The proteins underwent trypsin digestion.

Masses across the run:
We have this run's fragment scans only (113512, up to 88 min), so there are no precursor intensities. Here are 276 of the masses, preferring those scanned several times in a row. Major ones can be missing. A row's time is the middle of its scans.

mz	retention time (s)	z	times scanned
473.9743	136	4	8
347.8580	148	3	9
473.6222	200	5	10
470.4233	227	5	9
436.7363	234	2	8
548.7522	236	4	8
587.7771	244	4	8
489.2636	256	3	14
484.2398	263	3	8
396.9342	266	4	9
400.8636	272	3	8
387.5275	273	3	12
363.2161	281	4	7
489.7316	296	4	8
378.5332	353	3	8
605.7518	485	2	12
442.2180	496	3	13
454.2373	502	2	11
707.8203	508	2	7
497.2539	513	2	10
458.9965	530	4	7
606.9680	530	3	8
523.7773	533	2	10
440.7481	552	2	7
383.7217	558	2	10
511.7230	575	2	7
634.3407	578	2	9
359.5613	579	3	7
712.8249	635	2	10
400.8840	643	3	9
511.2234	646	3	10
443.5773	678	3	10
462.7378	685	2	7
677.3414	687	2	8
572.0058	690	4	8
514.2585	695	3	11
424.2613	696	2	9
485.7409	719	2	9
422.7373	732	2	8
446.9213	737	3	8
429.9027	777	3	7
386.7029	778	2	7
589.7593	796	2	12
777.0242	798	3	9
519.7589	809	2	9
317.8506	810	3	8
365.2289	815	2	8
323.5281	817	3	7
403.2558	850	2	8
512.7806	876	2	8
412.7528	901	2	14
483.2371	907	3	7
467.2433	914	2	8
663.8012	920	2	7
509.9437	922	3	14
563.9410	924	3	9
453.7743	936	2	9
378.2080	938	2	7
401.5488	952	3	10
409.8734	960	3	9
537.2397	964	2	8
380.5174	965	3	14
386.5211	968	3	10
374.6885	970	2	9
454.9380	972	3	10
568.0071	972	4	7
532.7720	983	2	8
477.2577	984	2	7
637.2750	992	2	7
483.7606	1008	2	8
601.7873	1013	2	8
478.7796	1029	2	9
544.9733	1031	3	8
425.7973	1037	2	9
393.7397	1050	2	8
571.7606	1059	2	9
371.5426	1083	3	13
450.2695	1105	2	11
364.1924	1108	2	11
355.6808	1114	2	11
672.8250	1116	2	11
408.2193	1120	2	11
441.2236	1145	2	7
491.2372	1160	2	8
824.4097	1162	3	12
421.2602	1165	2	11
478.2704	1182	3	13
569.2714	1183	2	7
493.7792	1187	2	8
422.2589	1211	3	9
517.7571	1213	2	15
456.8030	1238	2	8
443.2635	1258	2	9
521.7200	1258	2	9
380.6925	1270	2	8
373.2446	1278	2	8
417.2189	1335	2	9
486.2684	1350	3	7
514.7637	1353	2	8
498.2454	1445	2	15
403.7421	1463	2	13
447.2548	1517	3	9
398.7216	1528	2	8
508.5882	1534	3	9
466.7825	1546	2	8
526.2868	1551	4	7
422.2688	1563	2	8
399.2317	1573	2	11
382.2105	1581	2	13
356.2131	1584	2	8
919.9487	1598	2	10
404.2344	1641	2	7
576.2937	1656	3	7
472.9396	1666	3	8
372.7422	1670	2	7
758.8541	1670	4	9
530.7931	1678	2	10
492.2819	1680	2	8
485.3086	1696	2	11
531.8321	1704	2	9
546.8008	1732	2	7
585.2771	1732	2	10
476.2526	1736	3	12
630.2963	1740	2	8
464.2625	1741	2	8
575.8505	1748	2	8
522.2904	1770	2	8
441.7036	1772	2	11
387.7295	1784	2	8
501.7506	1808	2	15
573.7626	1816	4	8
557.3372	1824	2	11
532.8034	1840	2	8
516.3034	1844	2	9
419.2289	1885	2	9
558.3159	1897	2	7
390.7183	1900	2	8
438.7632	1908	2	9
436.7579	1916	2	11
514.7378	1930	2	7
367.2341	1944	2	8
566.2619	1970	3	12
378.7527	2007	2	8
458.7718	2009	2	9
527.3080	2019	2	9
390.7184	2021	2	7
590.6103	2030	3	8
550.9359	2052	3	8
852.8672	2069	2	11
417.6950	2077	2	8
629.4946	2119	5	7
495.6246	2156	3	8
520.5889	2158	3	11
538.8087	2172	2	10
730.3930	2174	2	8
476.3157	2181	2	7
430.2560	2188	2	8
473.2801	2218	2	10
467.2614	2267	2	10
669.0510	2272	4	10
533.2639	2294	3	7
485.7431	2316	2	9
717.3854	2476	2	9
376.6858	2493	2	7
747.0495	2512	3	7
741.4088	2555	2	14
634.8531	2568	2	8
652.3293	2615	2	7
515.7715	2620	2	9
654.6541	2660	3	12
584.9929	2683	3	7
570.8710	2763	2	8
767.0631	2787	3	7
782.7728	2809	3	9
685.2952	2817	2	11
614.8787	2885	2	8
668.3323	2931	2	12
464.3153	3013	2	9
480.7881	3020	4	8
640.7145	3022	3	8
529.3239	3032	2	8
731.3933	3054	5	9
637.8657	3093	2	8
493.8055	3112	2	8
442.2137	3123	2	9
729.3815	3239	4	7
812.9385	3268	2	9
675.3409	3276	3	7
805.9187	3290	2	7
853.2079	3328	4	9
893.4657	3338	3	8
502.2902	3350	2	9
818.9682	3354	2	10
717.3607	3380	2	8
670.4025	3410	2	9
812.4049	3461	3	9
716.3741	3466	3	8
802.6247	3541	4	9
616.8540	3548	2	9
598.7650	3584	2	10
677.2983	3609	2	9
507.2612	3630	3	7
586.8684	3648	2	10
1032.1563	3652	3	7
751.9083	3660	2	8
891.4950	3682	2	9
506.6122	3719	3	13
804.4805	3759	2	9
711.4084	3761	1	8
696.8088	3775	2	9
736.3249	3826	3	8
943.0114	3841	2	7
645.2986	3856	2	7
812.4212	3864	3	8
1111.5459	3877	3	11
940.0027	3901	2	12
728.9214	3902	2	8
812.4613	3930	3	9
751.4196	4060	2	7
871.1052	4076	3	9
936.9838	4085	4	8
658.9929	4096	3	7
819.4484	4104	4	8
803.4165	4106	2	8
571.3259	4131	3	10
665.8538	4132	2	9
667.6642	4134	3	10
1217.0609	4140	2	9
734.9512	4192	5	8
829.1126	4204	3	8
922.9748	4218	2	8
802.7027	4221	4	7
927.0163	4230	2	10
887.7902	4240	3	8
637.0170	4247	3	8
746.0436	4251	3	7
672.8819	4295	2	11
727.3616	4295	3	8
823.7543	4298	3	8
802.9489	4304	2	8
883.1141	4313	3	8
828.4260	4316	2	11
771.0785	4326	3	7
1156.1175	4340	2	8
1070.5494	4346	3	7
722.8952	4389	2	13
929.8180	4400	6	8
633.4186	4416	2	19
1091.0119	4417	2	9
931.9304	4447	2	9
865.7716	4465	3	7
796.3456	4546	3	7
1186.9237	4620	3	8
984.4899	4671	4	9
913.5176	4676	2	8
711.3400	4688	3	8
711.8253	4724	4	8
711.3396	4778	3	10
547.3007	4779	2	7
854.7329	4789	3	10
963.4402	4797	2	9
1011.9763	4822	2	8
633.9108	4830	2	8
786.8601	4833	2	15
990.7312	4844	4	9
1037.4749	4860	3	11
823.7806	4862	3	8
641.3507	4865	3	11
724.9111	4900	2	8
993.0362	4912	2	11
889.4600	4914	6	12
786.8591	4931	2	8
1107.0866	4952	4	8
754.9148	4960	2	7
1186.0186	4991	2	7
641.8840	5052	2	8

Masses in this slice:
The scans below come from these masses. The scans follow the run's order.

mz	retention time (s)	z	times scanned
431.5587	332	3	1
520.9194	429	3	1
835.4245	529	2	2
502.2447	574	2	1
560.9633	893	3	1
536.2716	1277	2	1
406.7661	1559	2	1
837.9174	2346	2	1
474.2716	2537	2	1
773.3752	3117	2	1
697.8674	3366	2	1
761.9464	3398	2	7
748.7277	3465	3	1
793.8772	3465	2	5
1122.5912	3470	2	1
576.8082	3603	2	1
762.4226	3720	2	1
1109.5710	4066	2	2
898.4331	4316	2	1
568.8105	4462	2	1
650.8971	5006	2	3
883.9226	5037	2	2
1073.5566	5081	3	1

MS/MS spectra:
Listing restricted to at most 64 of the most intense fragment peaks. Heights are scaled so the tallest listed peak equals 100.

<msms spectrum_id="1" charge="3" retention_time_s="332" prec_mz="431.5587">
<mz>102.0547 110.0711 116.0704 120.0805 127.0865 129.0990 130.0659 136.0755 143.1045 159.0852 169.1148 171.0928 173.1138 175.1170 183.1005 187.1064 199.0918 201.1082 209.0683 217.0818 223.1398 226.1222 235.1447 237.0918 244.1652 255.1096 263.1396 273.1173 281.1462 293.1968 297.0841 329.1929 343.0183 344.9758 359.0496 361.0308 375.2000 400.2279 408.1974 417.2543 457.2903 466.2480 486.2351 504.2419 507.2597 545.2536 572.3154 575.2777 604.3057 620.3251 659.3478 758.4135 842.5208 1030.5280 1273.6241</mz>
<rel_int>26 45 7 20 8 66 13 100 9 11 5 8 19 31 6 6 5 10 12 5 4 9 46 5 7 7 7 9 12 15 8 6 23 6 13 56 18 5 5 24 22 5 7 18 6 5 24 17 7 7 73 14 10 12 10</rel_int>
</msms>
Peptide call: YVGTNVSN(+0.98)GRPK
Reliability: 99%
Marked peaks:
ion	m/z
Imm-Y	136.0755
a2	235.1447
y2	244.1652
GTN-H2O internal	255.1096
b2	263.1396
GTN internal	273.1173
y4	457.2903
y10-NH3++	507.2597
y5	572.3154
y6	659.3478
y7	758.4135
y10	1030.5280

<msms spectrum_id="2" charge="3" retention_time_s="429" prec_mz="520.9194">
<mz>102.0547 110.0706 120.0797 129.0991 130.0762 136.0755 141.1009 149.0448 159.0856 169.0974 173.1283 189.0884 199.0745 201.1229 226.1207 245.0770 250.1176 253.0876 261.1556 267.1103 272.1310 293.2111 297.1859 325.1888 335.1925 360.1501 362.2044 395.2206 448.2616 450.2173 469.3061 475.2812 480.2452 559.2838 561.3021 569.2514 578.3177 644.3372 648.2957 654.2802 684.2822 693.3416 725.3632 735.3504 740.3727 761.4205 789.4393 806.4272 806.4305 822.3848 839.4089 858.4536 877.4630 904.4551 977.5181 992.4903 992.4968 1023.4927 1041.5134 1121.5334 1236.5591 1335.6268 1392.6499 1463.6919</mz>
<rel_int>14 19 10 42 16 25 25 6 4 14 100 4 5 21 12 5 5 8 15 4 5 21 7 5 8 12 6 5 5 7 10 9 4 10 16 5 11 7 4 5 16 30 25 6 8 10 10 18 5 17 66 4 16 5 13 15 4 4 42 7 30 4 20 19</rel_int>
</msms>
Peptide call: PAGVDEDALDKDSTK
Reliability: 90%
Marked peaks:
ion	m/z
Imm-E	102.0547
a2	141.1009
b2	169.0974
b3	226.1207
b4	325.1888
y3	335.1925
y4	450.2173
b6	569.2514
y5	578.3177
b13-H2O++	648.2957
b7	684.2822
y6	693.3416
y7	806.4272
y8	877.4630
y9	992.4903
y10	1121.5334
y11	1236.5591
y12	1335.6268
y13	1392.6499
y14	1463.6919

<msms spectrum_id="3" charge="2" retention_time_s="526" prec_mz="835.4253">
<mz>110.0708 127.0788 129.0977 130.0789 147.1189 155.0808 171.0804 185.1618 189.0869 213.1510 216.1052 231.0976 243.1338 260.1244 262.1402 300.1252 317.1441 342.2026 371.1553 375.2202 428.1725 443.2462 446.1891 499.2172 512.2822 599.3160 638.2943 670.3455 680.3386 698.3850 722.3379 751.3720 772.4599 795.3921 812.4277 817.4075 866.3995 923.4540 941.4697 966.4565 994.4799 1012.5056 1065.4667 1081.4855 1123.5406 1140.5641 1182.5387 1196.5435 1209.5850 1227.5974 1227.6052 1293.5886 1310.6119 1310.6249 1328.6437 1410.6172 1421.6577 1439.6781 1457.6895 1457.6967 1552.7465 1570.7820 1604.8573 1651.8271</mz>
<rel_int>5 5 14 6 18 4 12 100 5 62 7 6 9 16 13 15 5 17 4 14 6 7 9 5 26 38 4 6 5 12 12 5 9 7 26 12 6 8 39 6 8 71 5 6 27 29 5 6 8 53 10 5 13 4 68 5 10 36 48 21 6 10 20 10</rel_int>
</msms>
Peptide call: VIETSQAENVSHLDK
Reliability: 99%
Marked peaks:
ion	m/z
Imm-H	110.0708
TS internal	189.0869
ET internal	231.0976
IE internal	243.1338
y2	262.1402
TSQ internal	317.1441
b3	342.2026
y3	375.2202
b4	443.2462
ETSQ internal	446.1891
y4	512.2822
y5	599.3160
y6	698.3850
y7	812.4277
y8-H2O	923.4540
y8	941.4697
y9	1012.5056
y10-NH3	1123.5406
y10	1140.5641
y11-H2O	1209.5850
y11	1227.5974
y12-H2O	1310.6249
y12	1328.6437
y13-H2O	1439.6781
y13	1457.6895
y14	1570.7820

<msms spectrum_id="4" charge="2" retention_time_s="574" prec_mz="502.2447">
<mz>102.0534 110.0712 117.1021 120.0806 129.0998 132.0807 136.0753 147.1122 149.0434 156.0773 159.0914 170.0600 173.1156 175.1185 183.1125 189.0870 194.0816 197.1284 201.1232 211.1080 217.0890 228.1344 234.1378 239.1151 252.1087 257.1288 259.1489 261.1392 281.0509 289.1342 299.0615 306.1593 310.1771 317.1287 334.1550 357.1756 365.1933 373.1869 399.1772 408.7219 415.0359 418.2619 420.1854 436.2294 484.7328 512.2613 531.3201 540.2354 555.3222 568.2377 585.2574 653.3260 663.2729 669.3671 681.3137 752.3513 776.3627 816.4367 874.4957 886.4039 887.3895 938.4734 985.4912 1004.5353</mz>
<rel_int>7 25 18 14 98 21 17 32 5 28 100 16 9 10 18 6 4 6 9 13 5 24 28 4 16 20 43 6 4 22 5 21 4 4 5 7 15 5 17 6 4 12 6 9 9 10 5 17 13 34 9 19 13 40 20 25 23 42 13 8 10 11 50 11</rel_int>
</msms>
Peptide call: VQLNEYTH
Reliability: 99%
Marked peaks:
ion	m/z
Imm-H	110.0712
Imm-Y	136.0753
y1	156.0773
b2-NH3	211.1080
b2	228.1344
y2-H2O	239.1151
y2	257.1288
y3	420.1854
y5	663.2729
y6	776.3627
y7-H2O	886.4039
y7-NH3	887.3895

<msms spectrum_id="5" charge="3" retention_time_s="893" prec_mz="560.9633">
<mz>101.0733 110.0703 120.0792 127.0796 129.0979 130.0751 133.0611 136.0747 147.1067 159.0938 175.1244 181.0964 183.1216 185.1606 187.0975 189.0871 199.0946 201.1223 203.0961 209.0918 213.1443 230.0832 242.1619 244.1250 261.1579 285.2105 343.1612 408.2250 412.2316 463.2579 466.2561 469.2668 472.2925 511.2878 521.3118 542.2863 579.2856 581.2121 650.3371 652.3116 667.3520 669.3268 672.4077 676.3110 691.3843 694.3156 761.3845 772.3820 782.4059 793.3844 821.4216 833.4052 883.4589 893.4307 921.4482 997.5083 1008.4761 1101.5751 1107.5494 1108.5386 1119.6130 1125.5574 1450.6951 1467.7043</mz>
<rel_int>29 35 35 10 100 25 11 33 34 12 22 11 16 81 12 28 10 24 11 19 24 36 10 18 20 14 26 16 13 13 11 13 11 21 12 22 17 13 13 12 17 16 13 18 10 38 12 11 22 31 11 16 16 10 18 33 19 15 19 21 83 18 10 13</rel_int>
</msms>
Peptide call: VINDIQNTLQEHQK with an M+1 precursor
Reliability: 99%
Marked peaks:
ion	m/z
Imm-H	110.0703
a2	185.1606
y3	412.2316
y5-NH3	652.3116
y5	669.3268
y6	782.4059
y7	883.4589
y8	997.5083
y9-H2O	1107.5494
y9-NH3	1108.5386
y9	1125.5574
y12-NH3	1450.6951
y12	1467.7043

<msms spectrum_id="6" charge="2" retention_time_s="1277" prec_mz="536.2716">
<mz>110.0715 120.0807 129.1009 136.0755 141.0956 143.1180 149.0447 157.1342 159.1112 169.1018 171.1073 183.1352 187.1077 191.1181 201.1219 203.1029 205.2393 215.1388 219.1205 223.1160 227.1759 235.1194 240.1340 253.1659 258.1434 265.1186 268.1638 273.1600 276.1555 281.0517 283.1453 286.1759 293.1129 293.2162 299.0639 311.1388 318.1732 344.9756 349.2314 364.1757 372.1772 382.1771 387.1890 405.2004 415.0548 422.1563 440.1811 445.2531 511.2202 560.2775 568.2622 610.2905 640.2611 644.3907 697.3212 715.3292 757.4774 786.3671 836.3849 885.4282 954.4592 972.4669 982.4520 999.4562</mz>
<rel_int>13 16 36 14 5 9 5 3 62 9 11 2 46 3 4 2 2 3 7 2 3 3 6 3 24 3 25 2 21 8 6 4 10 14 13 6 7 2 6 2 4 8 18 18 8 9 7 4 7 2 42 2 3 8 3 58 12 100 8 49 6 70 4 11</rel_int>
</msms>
Peptide call: VSVAFYEEK
Reliability: 99%
Marked peaks:
ion	m/z
Imm-F	120.0807
y1-H2O	129.1009
Imm-Y	136.0755
a2	159.1112
b2	187.1077
y2-H2O	258.1434
YE-CO internal	265.1186
b3-H2O	268.1638
y2	276.1555
FY-CO internal	283.1453
b3	286.1759
YE internal	293.1129
FY internal	311.1388
AFY internal	382.1771
y3-H2O	387.1890
y3	405.2004
YEE internal	422.1563
FYE internal	440.1811
AFYE internal	511.2202
y4	568.2622
y5-H2O	697.3212
y5	715.3292
y6	786.3671
y7	885.4282
y8-H2O	954.4592
y8	972.4669
Probably mixed in: VSVDAHYFEDGNVR, 3+, precursor 536.59. Ions: y4 445.2531, y5 560.2775, y7 836.3849, y8 999.4562

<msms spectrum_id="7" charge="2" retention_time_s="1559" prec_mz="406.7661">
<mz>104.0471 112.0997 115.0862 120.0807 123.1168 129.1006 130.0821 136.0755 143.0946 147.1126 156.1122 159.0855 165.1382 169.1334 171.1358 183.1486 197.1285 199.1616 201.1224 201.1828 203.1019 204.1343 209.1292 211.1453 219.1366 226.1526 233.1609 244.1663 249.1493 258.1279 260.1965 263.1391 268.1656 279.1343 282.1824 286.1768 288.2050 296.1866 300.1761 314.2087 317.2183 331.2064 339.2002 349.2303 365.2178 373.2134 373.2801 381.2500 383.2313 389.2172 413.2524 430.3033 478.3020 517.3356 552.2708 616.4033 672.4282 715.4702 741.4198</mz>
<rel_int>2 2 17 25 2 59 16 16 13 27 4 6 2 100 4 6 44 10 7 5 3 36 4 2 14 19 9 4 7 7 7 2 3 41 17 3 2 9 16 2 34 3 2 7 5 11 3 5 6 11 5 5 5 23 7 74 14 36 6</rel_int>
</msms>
Peptide call: PVVSILGK
Reliability: 99%
Marked peaks:
ion	m/z
y1-H2O	129.1006
y1	147.1126
a2	169.1334
b2	197.1285
SI internal	201.1224
y2	204.1343
VVS-H2O internal	268.1656
VVS internal	286.1768
SIL internal	314.2087
y3	317.2183
y7-H2O++	349.2303
b4-H2O	365.2178
b4	383.2313
y4	430.3033
b5-H2O	478.3020
y5	517.3356
y6	616.4033
y7	715.4702

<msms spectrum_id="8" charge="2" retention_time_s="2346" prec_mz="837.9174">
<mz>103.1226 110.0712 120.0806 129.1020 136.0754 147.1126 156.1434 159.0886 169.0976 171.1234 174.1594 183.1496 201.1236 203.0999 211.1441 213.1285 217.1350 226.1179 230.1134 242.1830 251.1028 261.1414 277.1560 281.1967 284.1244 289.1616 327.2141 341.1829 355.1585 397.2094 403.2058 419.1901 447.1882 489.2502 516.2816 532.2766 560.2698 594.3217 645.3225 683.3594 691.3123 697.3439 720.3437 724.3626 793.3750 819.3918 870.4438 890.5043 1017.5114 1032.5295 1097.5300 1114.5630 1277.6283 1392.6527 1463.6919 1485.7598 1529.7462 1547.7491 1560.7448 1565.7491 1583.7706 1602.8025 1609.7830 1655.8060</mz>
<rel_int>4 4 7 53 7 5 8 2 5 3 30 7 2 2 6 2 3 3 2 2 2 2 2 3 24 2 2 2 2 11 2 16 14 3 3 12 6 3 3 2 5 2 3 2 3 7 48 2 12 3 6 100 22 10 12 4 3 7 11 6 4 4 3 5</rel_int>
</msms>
Peptide call: IPADYPFPQELNNR with an M+1 precursor
Reliability: 99%
Marked peaks:
ion	m/z
Imm-F	120.0806
Imm-Y	136.0754
PA internal	169.0976
a2	183.1496
b2	211.1441
PQ internal	226.1179
PAD internal	284.1244
y2	289.1616
PQE internal	355.1585
b4	397.2094
y3	403.2058
PADY internal	447.1882
a5	532.2766
b5	560.2698
PADYPF internal	691.3123
y7	870.4438
y8	1017.5114
y9-NH3	1097.5300
y9	1114.5630
y10	1277.6283
y11	1392.6527
y12	1463.6919
y13	1560.7448

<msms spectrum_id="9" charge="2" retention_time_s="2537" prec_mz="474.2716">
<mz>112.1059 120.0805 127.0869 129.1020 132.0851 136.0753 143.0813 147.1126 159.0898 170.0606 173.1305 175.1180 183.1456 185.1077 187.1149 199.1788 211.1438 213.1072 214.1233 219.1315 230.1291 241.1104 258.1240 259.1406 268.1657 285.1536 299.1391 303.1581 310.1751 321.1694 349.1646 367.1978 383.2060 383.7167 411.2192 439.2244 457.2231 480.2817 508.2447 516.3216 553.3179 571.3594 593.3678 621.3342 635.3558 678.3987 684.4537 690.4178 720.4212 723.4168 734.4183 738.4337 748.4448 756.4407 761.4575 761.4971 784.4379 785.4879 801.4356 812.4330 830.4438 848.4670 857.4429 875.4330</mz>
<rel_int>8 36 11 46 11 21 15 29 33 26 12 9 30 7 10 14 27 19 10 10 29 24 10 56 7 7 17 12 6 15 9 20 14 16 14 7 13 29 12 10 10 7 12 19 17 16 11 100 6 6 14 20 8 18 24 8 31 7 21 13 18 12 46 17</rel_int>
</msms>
Peptide call: WAPLLGYK
Reliability: 99%
Marked peaks:
ion	m/z
y1-H2O	129.1020
Imm-Y	136.0753
y1	147.1126
Imm-W	159.0898
a2	230.1291
b2	258.1240
y2	310.1751
y3	367.1978
y4	480.2817
y5	593.3678
y6	690.4178
y7	761.4575
b7	801.4356

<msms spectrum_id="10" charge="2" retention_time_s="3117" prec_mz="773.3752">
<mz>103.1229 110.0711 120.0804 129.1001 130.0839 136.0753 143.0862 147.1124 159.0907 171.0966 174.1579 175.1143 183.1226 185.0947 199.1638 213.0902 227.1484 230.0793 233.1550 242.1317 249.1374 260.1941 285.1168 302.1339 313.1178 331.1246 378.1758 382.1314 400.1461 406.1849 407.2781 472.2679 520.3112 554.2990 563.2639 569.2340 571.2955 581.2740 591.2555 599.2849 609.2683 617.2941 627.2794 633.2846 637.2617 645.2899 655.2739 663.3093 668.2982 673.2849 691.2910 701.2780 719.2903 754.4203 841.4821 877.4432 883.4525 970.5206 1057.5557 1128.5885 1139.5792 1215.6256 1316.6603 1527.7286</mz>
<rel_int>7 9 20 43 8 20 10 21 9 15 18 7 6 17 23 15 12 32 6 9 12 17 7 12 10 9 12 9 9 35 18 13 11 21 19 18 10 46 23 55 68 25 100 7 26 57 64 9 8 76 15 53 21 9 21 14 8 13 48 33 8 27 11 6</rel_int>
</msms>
Peptide call: DNTSASESSFIFLK
Reliability: 99%
Marked peaks:
ion	m/z
Imm-F	120.0804
y1-NH3	130.0839
y1	147.1124
b2	230.0793
y2	260.1941
b3-H2O	313.1178
b3	331.1246
b4-H2O	400.1461
y7	841.4821
y8	970.5206
y9	1057.5557
y10	1128.5885
y11	1215.6256
y12	1316.6603

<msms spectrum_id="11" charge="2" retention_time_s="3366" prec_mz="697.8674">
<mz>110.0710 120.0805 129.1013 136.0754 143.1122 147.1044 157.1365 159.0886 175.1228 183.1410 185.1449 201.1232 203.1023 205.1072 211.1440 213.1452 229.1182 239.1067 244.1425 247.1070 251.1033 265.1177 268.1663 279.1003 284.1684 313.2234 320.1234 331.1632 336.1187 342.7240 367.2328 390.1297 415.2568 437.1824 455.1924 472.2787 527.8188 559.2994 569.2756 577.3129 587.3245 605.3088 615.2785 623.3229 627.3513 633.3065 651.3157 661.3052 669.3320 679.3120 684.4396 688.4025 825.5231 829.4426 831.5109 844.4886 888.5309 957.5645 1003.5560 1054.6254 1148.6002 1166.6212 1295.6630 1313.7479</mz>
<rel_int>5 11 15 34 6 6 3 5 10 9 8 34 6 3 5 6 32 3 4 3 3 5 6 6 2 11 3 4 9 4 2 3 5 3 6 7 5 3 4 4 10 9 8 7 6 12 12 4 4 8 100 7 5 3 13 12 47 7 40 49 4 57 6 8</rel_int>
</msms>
Peptide call: VEYDGFPSLLVR
Reliability: 99%
Marked peaks:
ion	m/z
Imm-F	120.0805
Imm-Y	136.0754
a2	201.1232
b2	229.1182
DGF internal	320.1234
YDG internal	336.1187
y6++	342.7240
y6	684.4396
y7	831.5109
y8	888.5309
y9	1003.5560
y10-H2O	1148.6002
y10	1166.6212
y11	1295.6630

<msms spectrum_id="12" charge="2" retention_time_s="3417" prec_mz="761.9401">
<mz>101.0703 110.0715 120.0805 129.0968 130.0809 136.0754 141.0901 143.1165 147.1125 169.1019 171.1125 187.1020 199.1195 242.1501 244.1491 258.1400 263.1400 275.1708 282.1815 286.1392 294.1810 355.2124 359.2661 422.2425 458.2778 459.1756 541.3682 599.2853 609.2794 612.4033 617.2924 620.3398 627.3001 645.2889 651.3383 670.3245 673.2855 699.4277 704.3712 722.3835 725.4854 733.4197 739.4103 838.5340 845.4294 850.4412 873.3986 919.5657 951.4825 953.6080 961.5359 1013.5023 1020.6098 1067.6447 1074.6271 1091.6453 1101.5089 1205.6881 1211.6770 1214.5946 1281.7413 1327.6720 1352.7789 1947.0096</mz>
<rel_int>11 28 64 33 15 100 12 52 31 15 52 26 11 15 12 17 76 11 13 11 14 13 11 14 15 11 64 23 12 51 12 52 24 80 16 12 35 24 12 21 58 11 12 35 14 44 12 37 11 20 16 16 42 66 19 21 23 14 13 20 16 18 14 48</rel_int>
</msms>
Peptide call: IGFNATGYAGLVLVK
Reliability: 90%
Marked peaks:
ion	m/z
Imm-F	120.0805
Imm-Y	136.0754
a2	143.1165
y1	147.1125
b2	171.1125
AGL internal	242.1501
y3	359.2661
y9	919.5657
y10	1020.6098
y11-NH3	1074.6271
y11	1091.6453
y12	1205.6881

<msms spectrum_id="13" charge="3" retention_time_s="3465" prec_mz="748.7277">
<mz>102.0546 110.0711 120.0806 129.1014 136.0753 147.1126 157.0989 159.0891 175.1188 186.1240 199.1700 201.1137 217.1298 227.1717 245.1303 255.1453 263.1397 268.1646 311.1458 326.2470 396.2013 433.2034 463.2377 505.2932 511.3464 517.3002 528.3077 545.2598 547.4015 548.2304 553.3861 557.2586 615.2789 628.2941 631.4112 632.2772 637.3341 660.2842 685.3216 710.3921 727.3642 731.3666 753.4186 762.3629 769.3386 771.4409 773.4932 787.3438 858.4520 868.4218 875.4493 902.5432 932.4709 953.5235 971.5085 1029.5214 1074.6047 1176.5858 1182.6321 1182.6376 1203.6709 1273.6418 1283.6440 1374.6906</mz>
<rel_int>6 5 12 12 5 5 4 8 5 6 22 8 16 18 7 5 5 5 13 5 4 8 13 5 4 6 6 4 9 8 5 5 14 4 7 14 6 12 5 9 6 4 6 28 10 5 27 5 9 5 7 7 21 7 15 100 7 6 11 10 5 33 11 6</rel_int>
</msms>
Peptide call: IIVATGSEVTPFPGITIDEER
Reliability: 99%
Marked peaks:
ion	m/z
Imm-E	102.0546
Imm-F	120.0806
y1	175.1188
b2	227.1717
PF internal	245.1303
PGI internal	268.1646
b3	326.2470
y3	433.2034
y4	548.2304
b8-H2O	753.4186
y6	762.3629
y7	875.4493
y8	932.4709
b10-H2O	953.5235
y9	1029.5214
y10	1176.5858
y11	1273.6418
y12	1374.6906

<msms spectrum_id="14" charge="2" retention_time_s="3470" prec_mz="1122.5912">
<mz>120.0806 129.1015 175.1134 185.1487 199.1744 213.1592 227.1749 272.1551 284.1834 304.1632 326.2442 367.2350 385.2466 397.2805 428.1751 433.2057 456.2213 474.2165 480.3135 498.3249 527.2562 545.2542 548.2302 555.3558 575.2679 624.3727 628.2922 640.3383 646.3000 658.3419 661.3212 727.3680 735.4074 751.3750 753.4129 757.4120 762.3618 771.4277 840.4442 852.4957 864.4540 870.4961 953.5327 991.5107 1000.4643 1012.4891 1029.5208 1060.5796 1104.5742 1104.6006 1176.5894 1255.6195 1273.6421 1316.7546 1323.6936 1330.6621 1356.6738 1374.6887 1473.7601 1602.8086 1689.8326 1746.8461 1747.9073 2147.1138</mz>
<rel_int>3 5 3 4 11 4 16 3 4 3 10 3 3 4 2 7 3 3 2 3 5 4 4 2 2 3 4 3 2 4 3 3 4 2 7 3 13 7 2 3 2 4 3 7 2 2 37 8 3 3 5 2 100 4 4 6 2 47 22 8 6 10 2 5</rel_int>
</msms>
The same neutral mass as scan 13, in a different charge state and at about the same time. The peaks in common include scan 13's b3, y3, y4, y6, y9, y10, y11 and y12.
Peptide call: IIVATGSEVTPFPGITIDEER
Reliability: 99%
Marked peaks:
ion	m/z
Imm-F	120.0806
IV internal	213.1592
b2	227.1749
y2	304.1632
b3	326.2442
IVAT internal	385.2466
b4	397.2805
y3	433.2057
b5-H2O	480.3135
b5	498.3249
y4	548.2302
b6	555.3558
b7-H2O	624.3727
y5	661.3212
b8-H2O	753.4129
y6	762.3618
b8	771.4277
b9	870.4961
b10-H2O	953.5327
y9-NH3	1012.4891
y9	1029.5208
y10	1176.5894
y11-H2O	1255.6195
y11	1273.6421
y12-H2O	1356.6738
y12	1374.6887
y13	1473.7601
y14	1602.8086
y15	1689.8326
y16	1746.8461

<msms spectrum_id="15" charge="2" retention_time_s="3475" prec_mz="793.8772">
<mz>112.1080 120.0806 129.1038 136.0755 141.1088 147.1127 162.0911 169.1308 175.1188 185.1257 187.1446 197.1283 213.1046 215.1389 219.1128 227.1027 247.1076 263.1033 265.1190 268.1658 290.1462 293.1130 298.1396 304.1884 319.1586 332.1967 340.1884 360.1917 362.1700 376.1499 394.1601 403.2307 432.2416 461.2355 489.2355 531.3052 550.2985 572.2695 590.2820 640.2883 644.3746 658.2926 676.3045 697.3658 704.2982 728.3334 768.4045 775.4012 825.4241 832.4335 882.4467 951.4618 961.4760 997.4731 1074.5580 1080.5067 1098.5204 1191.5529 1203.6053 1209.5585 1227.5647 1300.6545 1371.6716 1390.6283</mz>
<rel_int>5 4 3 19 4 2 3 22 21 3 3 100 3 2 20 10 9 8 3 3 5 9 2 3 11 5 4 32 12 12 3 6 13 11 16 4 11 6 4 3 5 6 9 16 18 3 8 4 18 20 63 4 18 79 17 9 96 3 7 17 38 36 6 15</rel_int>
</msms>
Peptide call: unassigned

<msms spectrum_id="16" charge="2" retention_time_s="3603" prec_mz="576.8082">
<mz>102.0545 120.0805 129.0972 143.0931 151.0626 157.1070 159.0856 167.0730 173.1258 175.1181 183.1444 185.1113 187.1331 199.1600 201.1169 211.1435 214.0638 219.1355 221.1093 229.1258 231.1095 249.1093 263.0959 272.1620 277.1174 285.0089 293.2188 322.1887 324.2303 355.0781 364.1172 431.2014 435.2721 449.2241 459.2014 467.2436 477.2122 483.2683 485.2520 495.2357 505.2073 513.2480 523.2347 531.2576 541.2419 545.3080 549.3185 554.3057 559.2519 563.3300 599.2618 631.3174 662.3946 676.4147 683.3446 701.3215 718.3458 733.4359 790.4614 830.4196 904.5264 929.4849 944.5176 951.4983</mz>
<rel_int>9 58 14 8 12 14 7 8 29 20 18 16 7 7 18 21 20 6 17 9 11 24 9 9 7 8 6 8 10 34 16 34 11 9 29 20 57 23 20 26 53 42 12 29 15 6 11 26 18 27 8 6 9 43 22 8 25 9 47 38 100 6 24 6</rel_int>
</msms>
Peptide call: TM(+15.99)DLLQLFR
Reliability: 99%
Marked peaks:
ion	m/z
Imm-F	120.0805
y1-H2O	157.1070
y1	175.1181
y2	322.1887
b3	364.1172
y3	435.2721
y4	563.3300
y5	676.4147
b6-NH3	701.3215
b6	718.3458
y7	904.5264

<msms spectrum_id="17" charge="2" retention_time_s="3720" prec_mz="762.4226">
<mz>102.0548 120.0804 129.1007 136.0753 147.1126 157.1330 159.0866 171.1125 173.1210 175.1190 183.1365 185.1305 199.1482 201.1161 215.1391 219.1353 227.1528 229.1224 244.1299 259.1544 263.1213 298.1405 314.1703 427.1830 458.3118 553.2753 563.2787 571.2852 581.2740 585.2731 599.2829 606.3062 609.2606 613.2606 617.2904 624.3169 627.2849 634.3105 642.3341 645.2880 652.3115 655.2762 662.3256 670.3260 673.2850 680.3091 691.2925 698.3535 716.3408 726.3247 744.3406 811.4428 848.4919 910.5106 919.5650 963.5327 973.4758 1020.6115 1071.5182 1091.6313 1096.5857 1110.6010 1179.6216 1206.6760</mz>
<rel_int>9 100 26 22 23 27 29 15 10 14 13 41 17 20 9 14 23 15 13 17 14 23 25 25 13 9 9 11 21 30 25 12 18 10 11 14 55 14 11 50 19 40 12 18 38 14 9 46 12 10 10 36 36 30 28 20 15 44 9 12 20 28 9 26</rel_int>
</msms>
Against scan 12, this peptide measures about 0.96 Da heavier. The peaks in common include scan 12's b2, y1, y9, y10 and y11. Shifted by that mass: scan 12's y12 to 1206.6760.
Peptide call: IGFN(+0.98)ATGYAGLVLVK
Reliability: 99%
Marked peaks:
ion	m/z
Imm-F	120.0804
Imm-Y	136.0753
y1	147.1126
b2	171.1125
b7-NH3	645.2880
b7	662.3256
y9	919.5650
y10	1020.6115
y11	1091.6313
y12	1206.6760

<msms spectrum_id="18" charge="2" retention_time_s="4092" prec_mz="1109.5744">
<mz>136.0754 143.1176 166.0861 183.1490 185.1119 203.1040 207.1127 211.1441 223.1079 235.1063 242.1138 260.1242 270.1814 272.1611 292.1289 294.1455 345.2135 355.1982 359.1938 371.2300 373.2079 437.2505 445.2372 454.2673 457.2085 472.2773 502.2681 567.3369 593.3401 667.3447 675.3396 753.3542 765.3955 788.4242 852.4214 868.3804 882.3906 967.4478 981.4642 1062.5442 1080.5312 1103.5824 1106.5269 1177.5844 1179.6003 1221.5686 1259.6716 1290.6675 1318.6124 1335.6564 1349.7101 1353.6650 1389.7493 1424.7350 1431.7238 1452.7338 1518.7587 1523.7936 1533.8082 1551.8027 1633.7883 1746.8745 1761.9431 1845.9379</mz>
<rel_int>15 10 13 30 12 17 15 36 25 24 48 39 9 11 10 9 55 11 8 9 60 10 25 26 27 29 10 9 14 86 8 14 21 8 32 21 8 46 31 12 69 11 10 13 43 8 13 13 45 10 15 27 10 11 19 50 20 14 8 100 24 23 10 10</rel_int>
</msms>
Peptide call: TTGIVLDSGDGVTHVVPIYAGF
Reliability: 99%
Marked peaks:
ion	m/z
Imm-Y	136.0754
y1	166.0861
PI-CO internal	183.1490
b2	203.1040
YA-CO internal	207.1127
PI internal	211.1441
y2	223.1079
YA internal	235.1063
b3-H2O	242.1138
b3	260.1242
GIV internal	270.1814
TGI internal	272.1611
YAG internal	292.1289
y3	294.1455
a4	345.2135
b4-H2O	355.1982
TGIV internal	371.2300
b4	373.2079
VTHV internal	437.2505
b5-H2O	454.2673
y4	457.2085
b5	472.2773
PIYAG internal	502.2681
y6	667.3447
y10	1103.5824
y12	1259.6716
b14-H2O	1335.6564
b14	1353.6650
a15	1424.7350
y14	1431.7238
b15	1452.7338
y15	1518.7587
b16	1551.8027
y16	1633.7883
y17	1746.8745
b18	1761.9431
y18	1845.9379

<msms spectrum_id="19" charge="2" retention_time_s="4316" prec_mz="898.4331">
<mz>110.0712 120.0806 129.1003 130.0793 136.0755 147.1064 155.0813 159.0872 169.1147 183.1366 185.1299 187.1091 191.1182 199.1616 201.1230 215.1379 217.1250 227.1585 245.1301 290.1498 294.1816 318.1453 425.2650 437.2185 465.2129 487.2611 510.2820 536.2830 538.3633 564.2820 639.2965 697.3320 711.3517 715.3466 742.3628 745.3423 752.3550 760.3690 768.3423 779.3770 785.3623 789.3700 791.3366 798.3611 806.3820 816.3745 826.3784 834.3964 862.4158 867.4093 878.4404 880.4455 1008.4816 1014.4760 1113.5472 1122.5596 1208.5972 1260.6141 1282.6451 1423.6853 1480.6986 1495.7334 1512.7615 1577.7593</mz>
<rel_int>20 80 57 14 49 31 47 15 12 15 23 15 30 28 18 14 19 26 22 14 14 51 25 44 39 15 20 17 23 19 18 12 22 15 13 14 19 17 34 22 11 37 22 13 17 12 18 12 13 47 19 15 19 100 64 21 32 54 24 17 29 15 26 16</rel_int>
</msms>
Peptide call: AFPGYFVFVEEESFK
Reliability: 99%
Marked peaks:
ion	m/z
Imm-F	120.0806
Imm-Y	136.0755
a2	191.1182
y2	294.1816
PGY internal	318.1453
FPGY internal	465.2129
PGYFV internal	564.2820
y5	639.2965
PGYFVF internal	711.3517
y6	768.3423
y7	867.4093
y8	1014.4760
y9	1113.5472
y10	1260.6141
y11	1423.6853
y12	1480.6986
y13	1577.7593

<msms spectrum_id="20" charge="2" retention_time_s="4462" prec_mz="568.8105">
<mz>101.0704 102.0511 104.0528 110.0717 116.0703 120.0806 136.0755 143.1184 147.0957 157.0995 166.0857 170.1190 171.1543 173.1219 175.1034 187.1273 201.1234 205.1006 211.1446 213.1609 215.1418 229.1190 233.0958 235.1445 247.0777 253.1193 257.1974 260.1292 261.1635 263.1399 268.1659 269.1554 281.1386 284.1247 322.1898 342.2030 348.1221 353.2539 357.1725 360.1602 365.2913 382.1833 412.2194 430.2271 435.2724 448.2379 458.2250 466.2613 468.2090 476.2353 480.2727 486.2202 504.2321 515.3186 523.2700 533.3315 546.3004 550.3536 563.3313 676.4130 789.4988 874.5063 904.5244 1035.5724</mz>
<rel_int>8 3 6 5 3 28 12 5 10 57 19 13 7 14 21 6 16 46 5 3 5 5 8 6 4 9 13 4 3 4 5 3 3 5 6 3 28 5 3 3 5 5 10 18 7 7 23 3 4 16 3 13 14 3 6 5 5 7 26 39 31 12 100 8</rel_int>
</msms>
Relative to scan 16, this peptide measures about 16.00 Da lighter. The peaks in common include scan 16's y2, y3, y4, y5 and y7. Shifted by that mass: scan 16's b3 to 348.1221.
Peptide call: TMDLLQLFR
Reliability: 99%
Marked peaks:
ion	m/z
Imm-Q	101.0704
Imm-M	104.0528
Imm-F	120.0806
DL-CO internal	201.1234
a2	205.1006
DL internal	229.1190
b2	233.0958
y2	322.1898
DLL internal	342.2030
b3	348.1221
MDL internal	360.1602
y3	435.2724
y4-NH3	546.3004
y4	563.3313
y5	676.4130
y6	789.4988
y7	904.5244
y8	1035.5724

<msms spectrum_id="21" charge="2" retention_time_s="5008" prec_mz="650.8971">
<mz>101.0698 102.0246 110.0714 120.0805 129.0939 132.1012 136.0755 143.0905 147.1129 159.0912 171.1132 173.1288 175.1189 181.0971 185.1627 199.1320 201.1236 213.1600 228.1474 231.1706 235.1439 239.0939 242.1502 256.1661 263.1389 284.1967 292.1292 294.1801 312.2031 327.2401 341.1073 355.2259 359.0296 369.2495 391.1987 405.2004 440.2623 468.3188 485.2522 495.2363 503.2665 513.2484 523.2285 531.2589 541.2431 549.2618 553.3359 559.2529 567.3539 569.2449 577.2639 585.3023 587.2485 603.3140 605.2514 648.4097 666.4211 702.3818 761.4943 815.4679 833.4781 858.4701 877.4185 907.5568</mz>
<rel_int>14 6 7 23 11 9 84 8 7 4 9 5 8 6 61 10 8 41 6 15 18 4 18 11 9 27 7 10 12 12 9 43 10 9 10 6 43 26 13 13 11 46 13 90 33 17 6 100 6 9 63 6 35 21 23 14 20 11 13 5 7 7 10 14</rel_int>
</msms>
Peptide call: IVAALPTIQYVL
Reliability: 99%
Marked peaks:
ion	m/z
Imm-Q	101.0698
y1	132.1012
Imm-Y	136.0755
a2	185.1627
b2	213.1600
y2	231.1706
VAA internal	242.1502
AAL internal	256.1661
b3	284.1967
QYV internal	391.1987
b5	468.3188
PTIQY internal	603.3140
b7-H2O	648.4097
b7	666.4211
PTIQYV internal	702.3818
b8-H2O	761.4943
y7-H2O	815.4679
y7	833.4781
b9	907.5568

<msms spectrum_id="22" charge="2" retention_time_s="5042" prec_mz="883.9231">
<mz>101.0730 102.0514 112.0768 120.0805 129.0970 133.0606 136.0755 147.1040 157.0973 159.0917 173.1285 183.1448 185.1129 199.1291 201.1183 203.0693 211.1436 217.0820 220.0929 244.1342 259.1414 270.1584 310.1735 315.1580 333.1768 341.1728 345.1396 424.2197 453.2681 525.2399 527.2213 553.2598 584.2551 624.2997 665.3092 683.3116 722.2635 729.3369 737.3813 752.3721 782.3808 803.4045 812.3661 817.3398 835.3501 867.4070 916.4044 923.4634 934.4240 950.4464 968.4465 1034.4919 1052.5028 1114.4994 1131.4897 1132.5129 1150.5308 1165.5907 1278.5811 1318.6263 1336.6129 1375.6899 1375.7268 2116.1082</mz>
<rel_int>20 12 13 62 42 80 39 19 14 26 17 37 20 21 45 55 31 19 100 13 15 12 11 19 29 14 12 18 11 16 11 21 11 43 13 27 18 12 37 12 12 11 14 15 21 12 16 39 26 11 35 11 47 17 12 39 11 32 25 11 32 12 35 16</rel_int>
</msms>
Peptide call: ADGPWGVEK(+27.99)YFGVLSN
Reliability: 90%
Marked peaks:
ion	m/z
Imm-F	120.0805
y1	133.0606
Imm-Y	136.0755
Imm-W	159.0917
y2-NH3	203.0693
y2	220.0929
y3	333.1768
b5	527.2213
b6	584.2551
b7-H2O	665.3092
b7	683.3116
y7-NH3	782.3808
b8	812.3661
b9-H2O	950.4464
b9	968.4465
b10-NH3	1114.4994
b10	1131.4897
y10-H2O	1165.5907
b11	1278.5811

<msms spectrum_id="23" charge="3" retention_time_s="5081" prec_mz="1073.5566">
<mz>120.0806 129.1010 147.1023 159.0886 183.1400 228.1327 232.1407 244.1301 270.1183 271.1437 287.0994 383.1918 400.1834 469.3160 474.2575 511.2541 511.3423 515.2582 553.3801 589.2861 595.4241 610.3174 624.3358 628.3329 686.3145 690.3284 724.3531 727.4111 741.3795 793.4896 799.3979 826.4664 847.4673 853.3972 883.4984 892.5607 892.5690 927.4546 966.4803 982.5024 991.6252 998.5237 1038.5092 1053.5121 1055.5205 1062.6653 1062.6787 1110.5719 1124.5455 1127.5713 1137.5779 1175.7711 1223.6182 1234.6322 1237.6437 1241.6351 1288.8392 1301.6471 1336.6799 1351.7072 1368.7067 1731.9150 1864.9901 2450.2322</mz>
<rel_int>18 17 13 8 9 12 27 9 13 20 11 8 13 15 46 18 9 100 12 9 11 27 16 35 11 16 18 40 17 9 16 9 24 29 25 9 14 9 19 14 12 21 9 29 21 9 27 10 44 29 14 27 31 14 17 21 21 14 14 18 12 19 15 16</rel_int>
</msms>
Peptide call: DGNLVEVPSNEVVPGDILQLEDGVVIPADGR with an M+3 precursor
Reliability: 90%
Marked peaks:
ion	m/z
y2	232.1407
b3	287.0994
PGDI internal	383.1918
b4	400.1834
y5	515.2582
PGDILQ internal	624.3358
y7	727.4111
y9	883.4984
y10	998.5237
y11	1127.5713
y12-NH3	1223.6182
y13	1368.7067

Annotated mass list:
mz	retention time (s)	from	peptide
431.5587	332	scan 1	YVGTNVSN(+0.98)GRPK
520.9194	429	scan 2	PAGVDEDALDKDSTK
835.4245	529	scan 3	VIETSQAENVSHLDK
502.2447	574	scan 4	VQLNEYTH
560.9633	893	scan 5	VINDIQNTLQEHQK with an M+1 precursor
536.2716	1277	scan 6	VSVAFYEEK
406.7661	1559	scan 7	PVVSILGK
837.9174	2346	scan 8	IPADYPFPQELNNR with an M+1 precursor
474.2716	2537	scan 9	WAPLLGYK
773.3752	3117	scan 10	DNTSASESSFIFLK
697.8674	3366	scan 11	VEYDGFPSLLVR
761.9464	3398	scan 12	IGFNATGYAGLVLVK
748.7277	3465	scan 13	IIVATGSEVTPFPGITIDEER
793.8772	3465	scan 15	no label
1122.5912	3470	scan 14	IIVATGSEVTPFPGITIDEER
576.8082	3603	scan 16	TM(+15.99)DLLQLFR
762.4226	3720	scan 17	IGFN(+0.98)ATGYAGLVLVK
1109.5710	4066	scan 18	TTGIVLDSGDGVTHVVPIYAGF
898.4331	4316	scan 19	AFPGYFVFVEEESFK
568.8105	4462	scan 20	TMDLLQLFR
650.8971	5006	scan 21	IVAALPTIQYVL
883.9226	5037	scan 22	ADGPWGVEK(+27.99)YFGVLSN
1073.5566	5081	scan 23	DGNLVEVPSNEVVPGDILQLEDGVVIPADGR with an M+3 precursor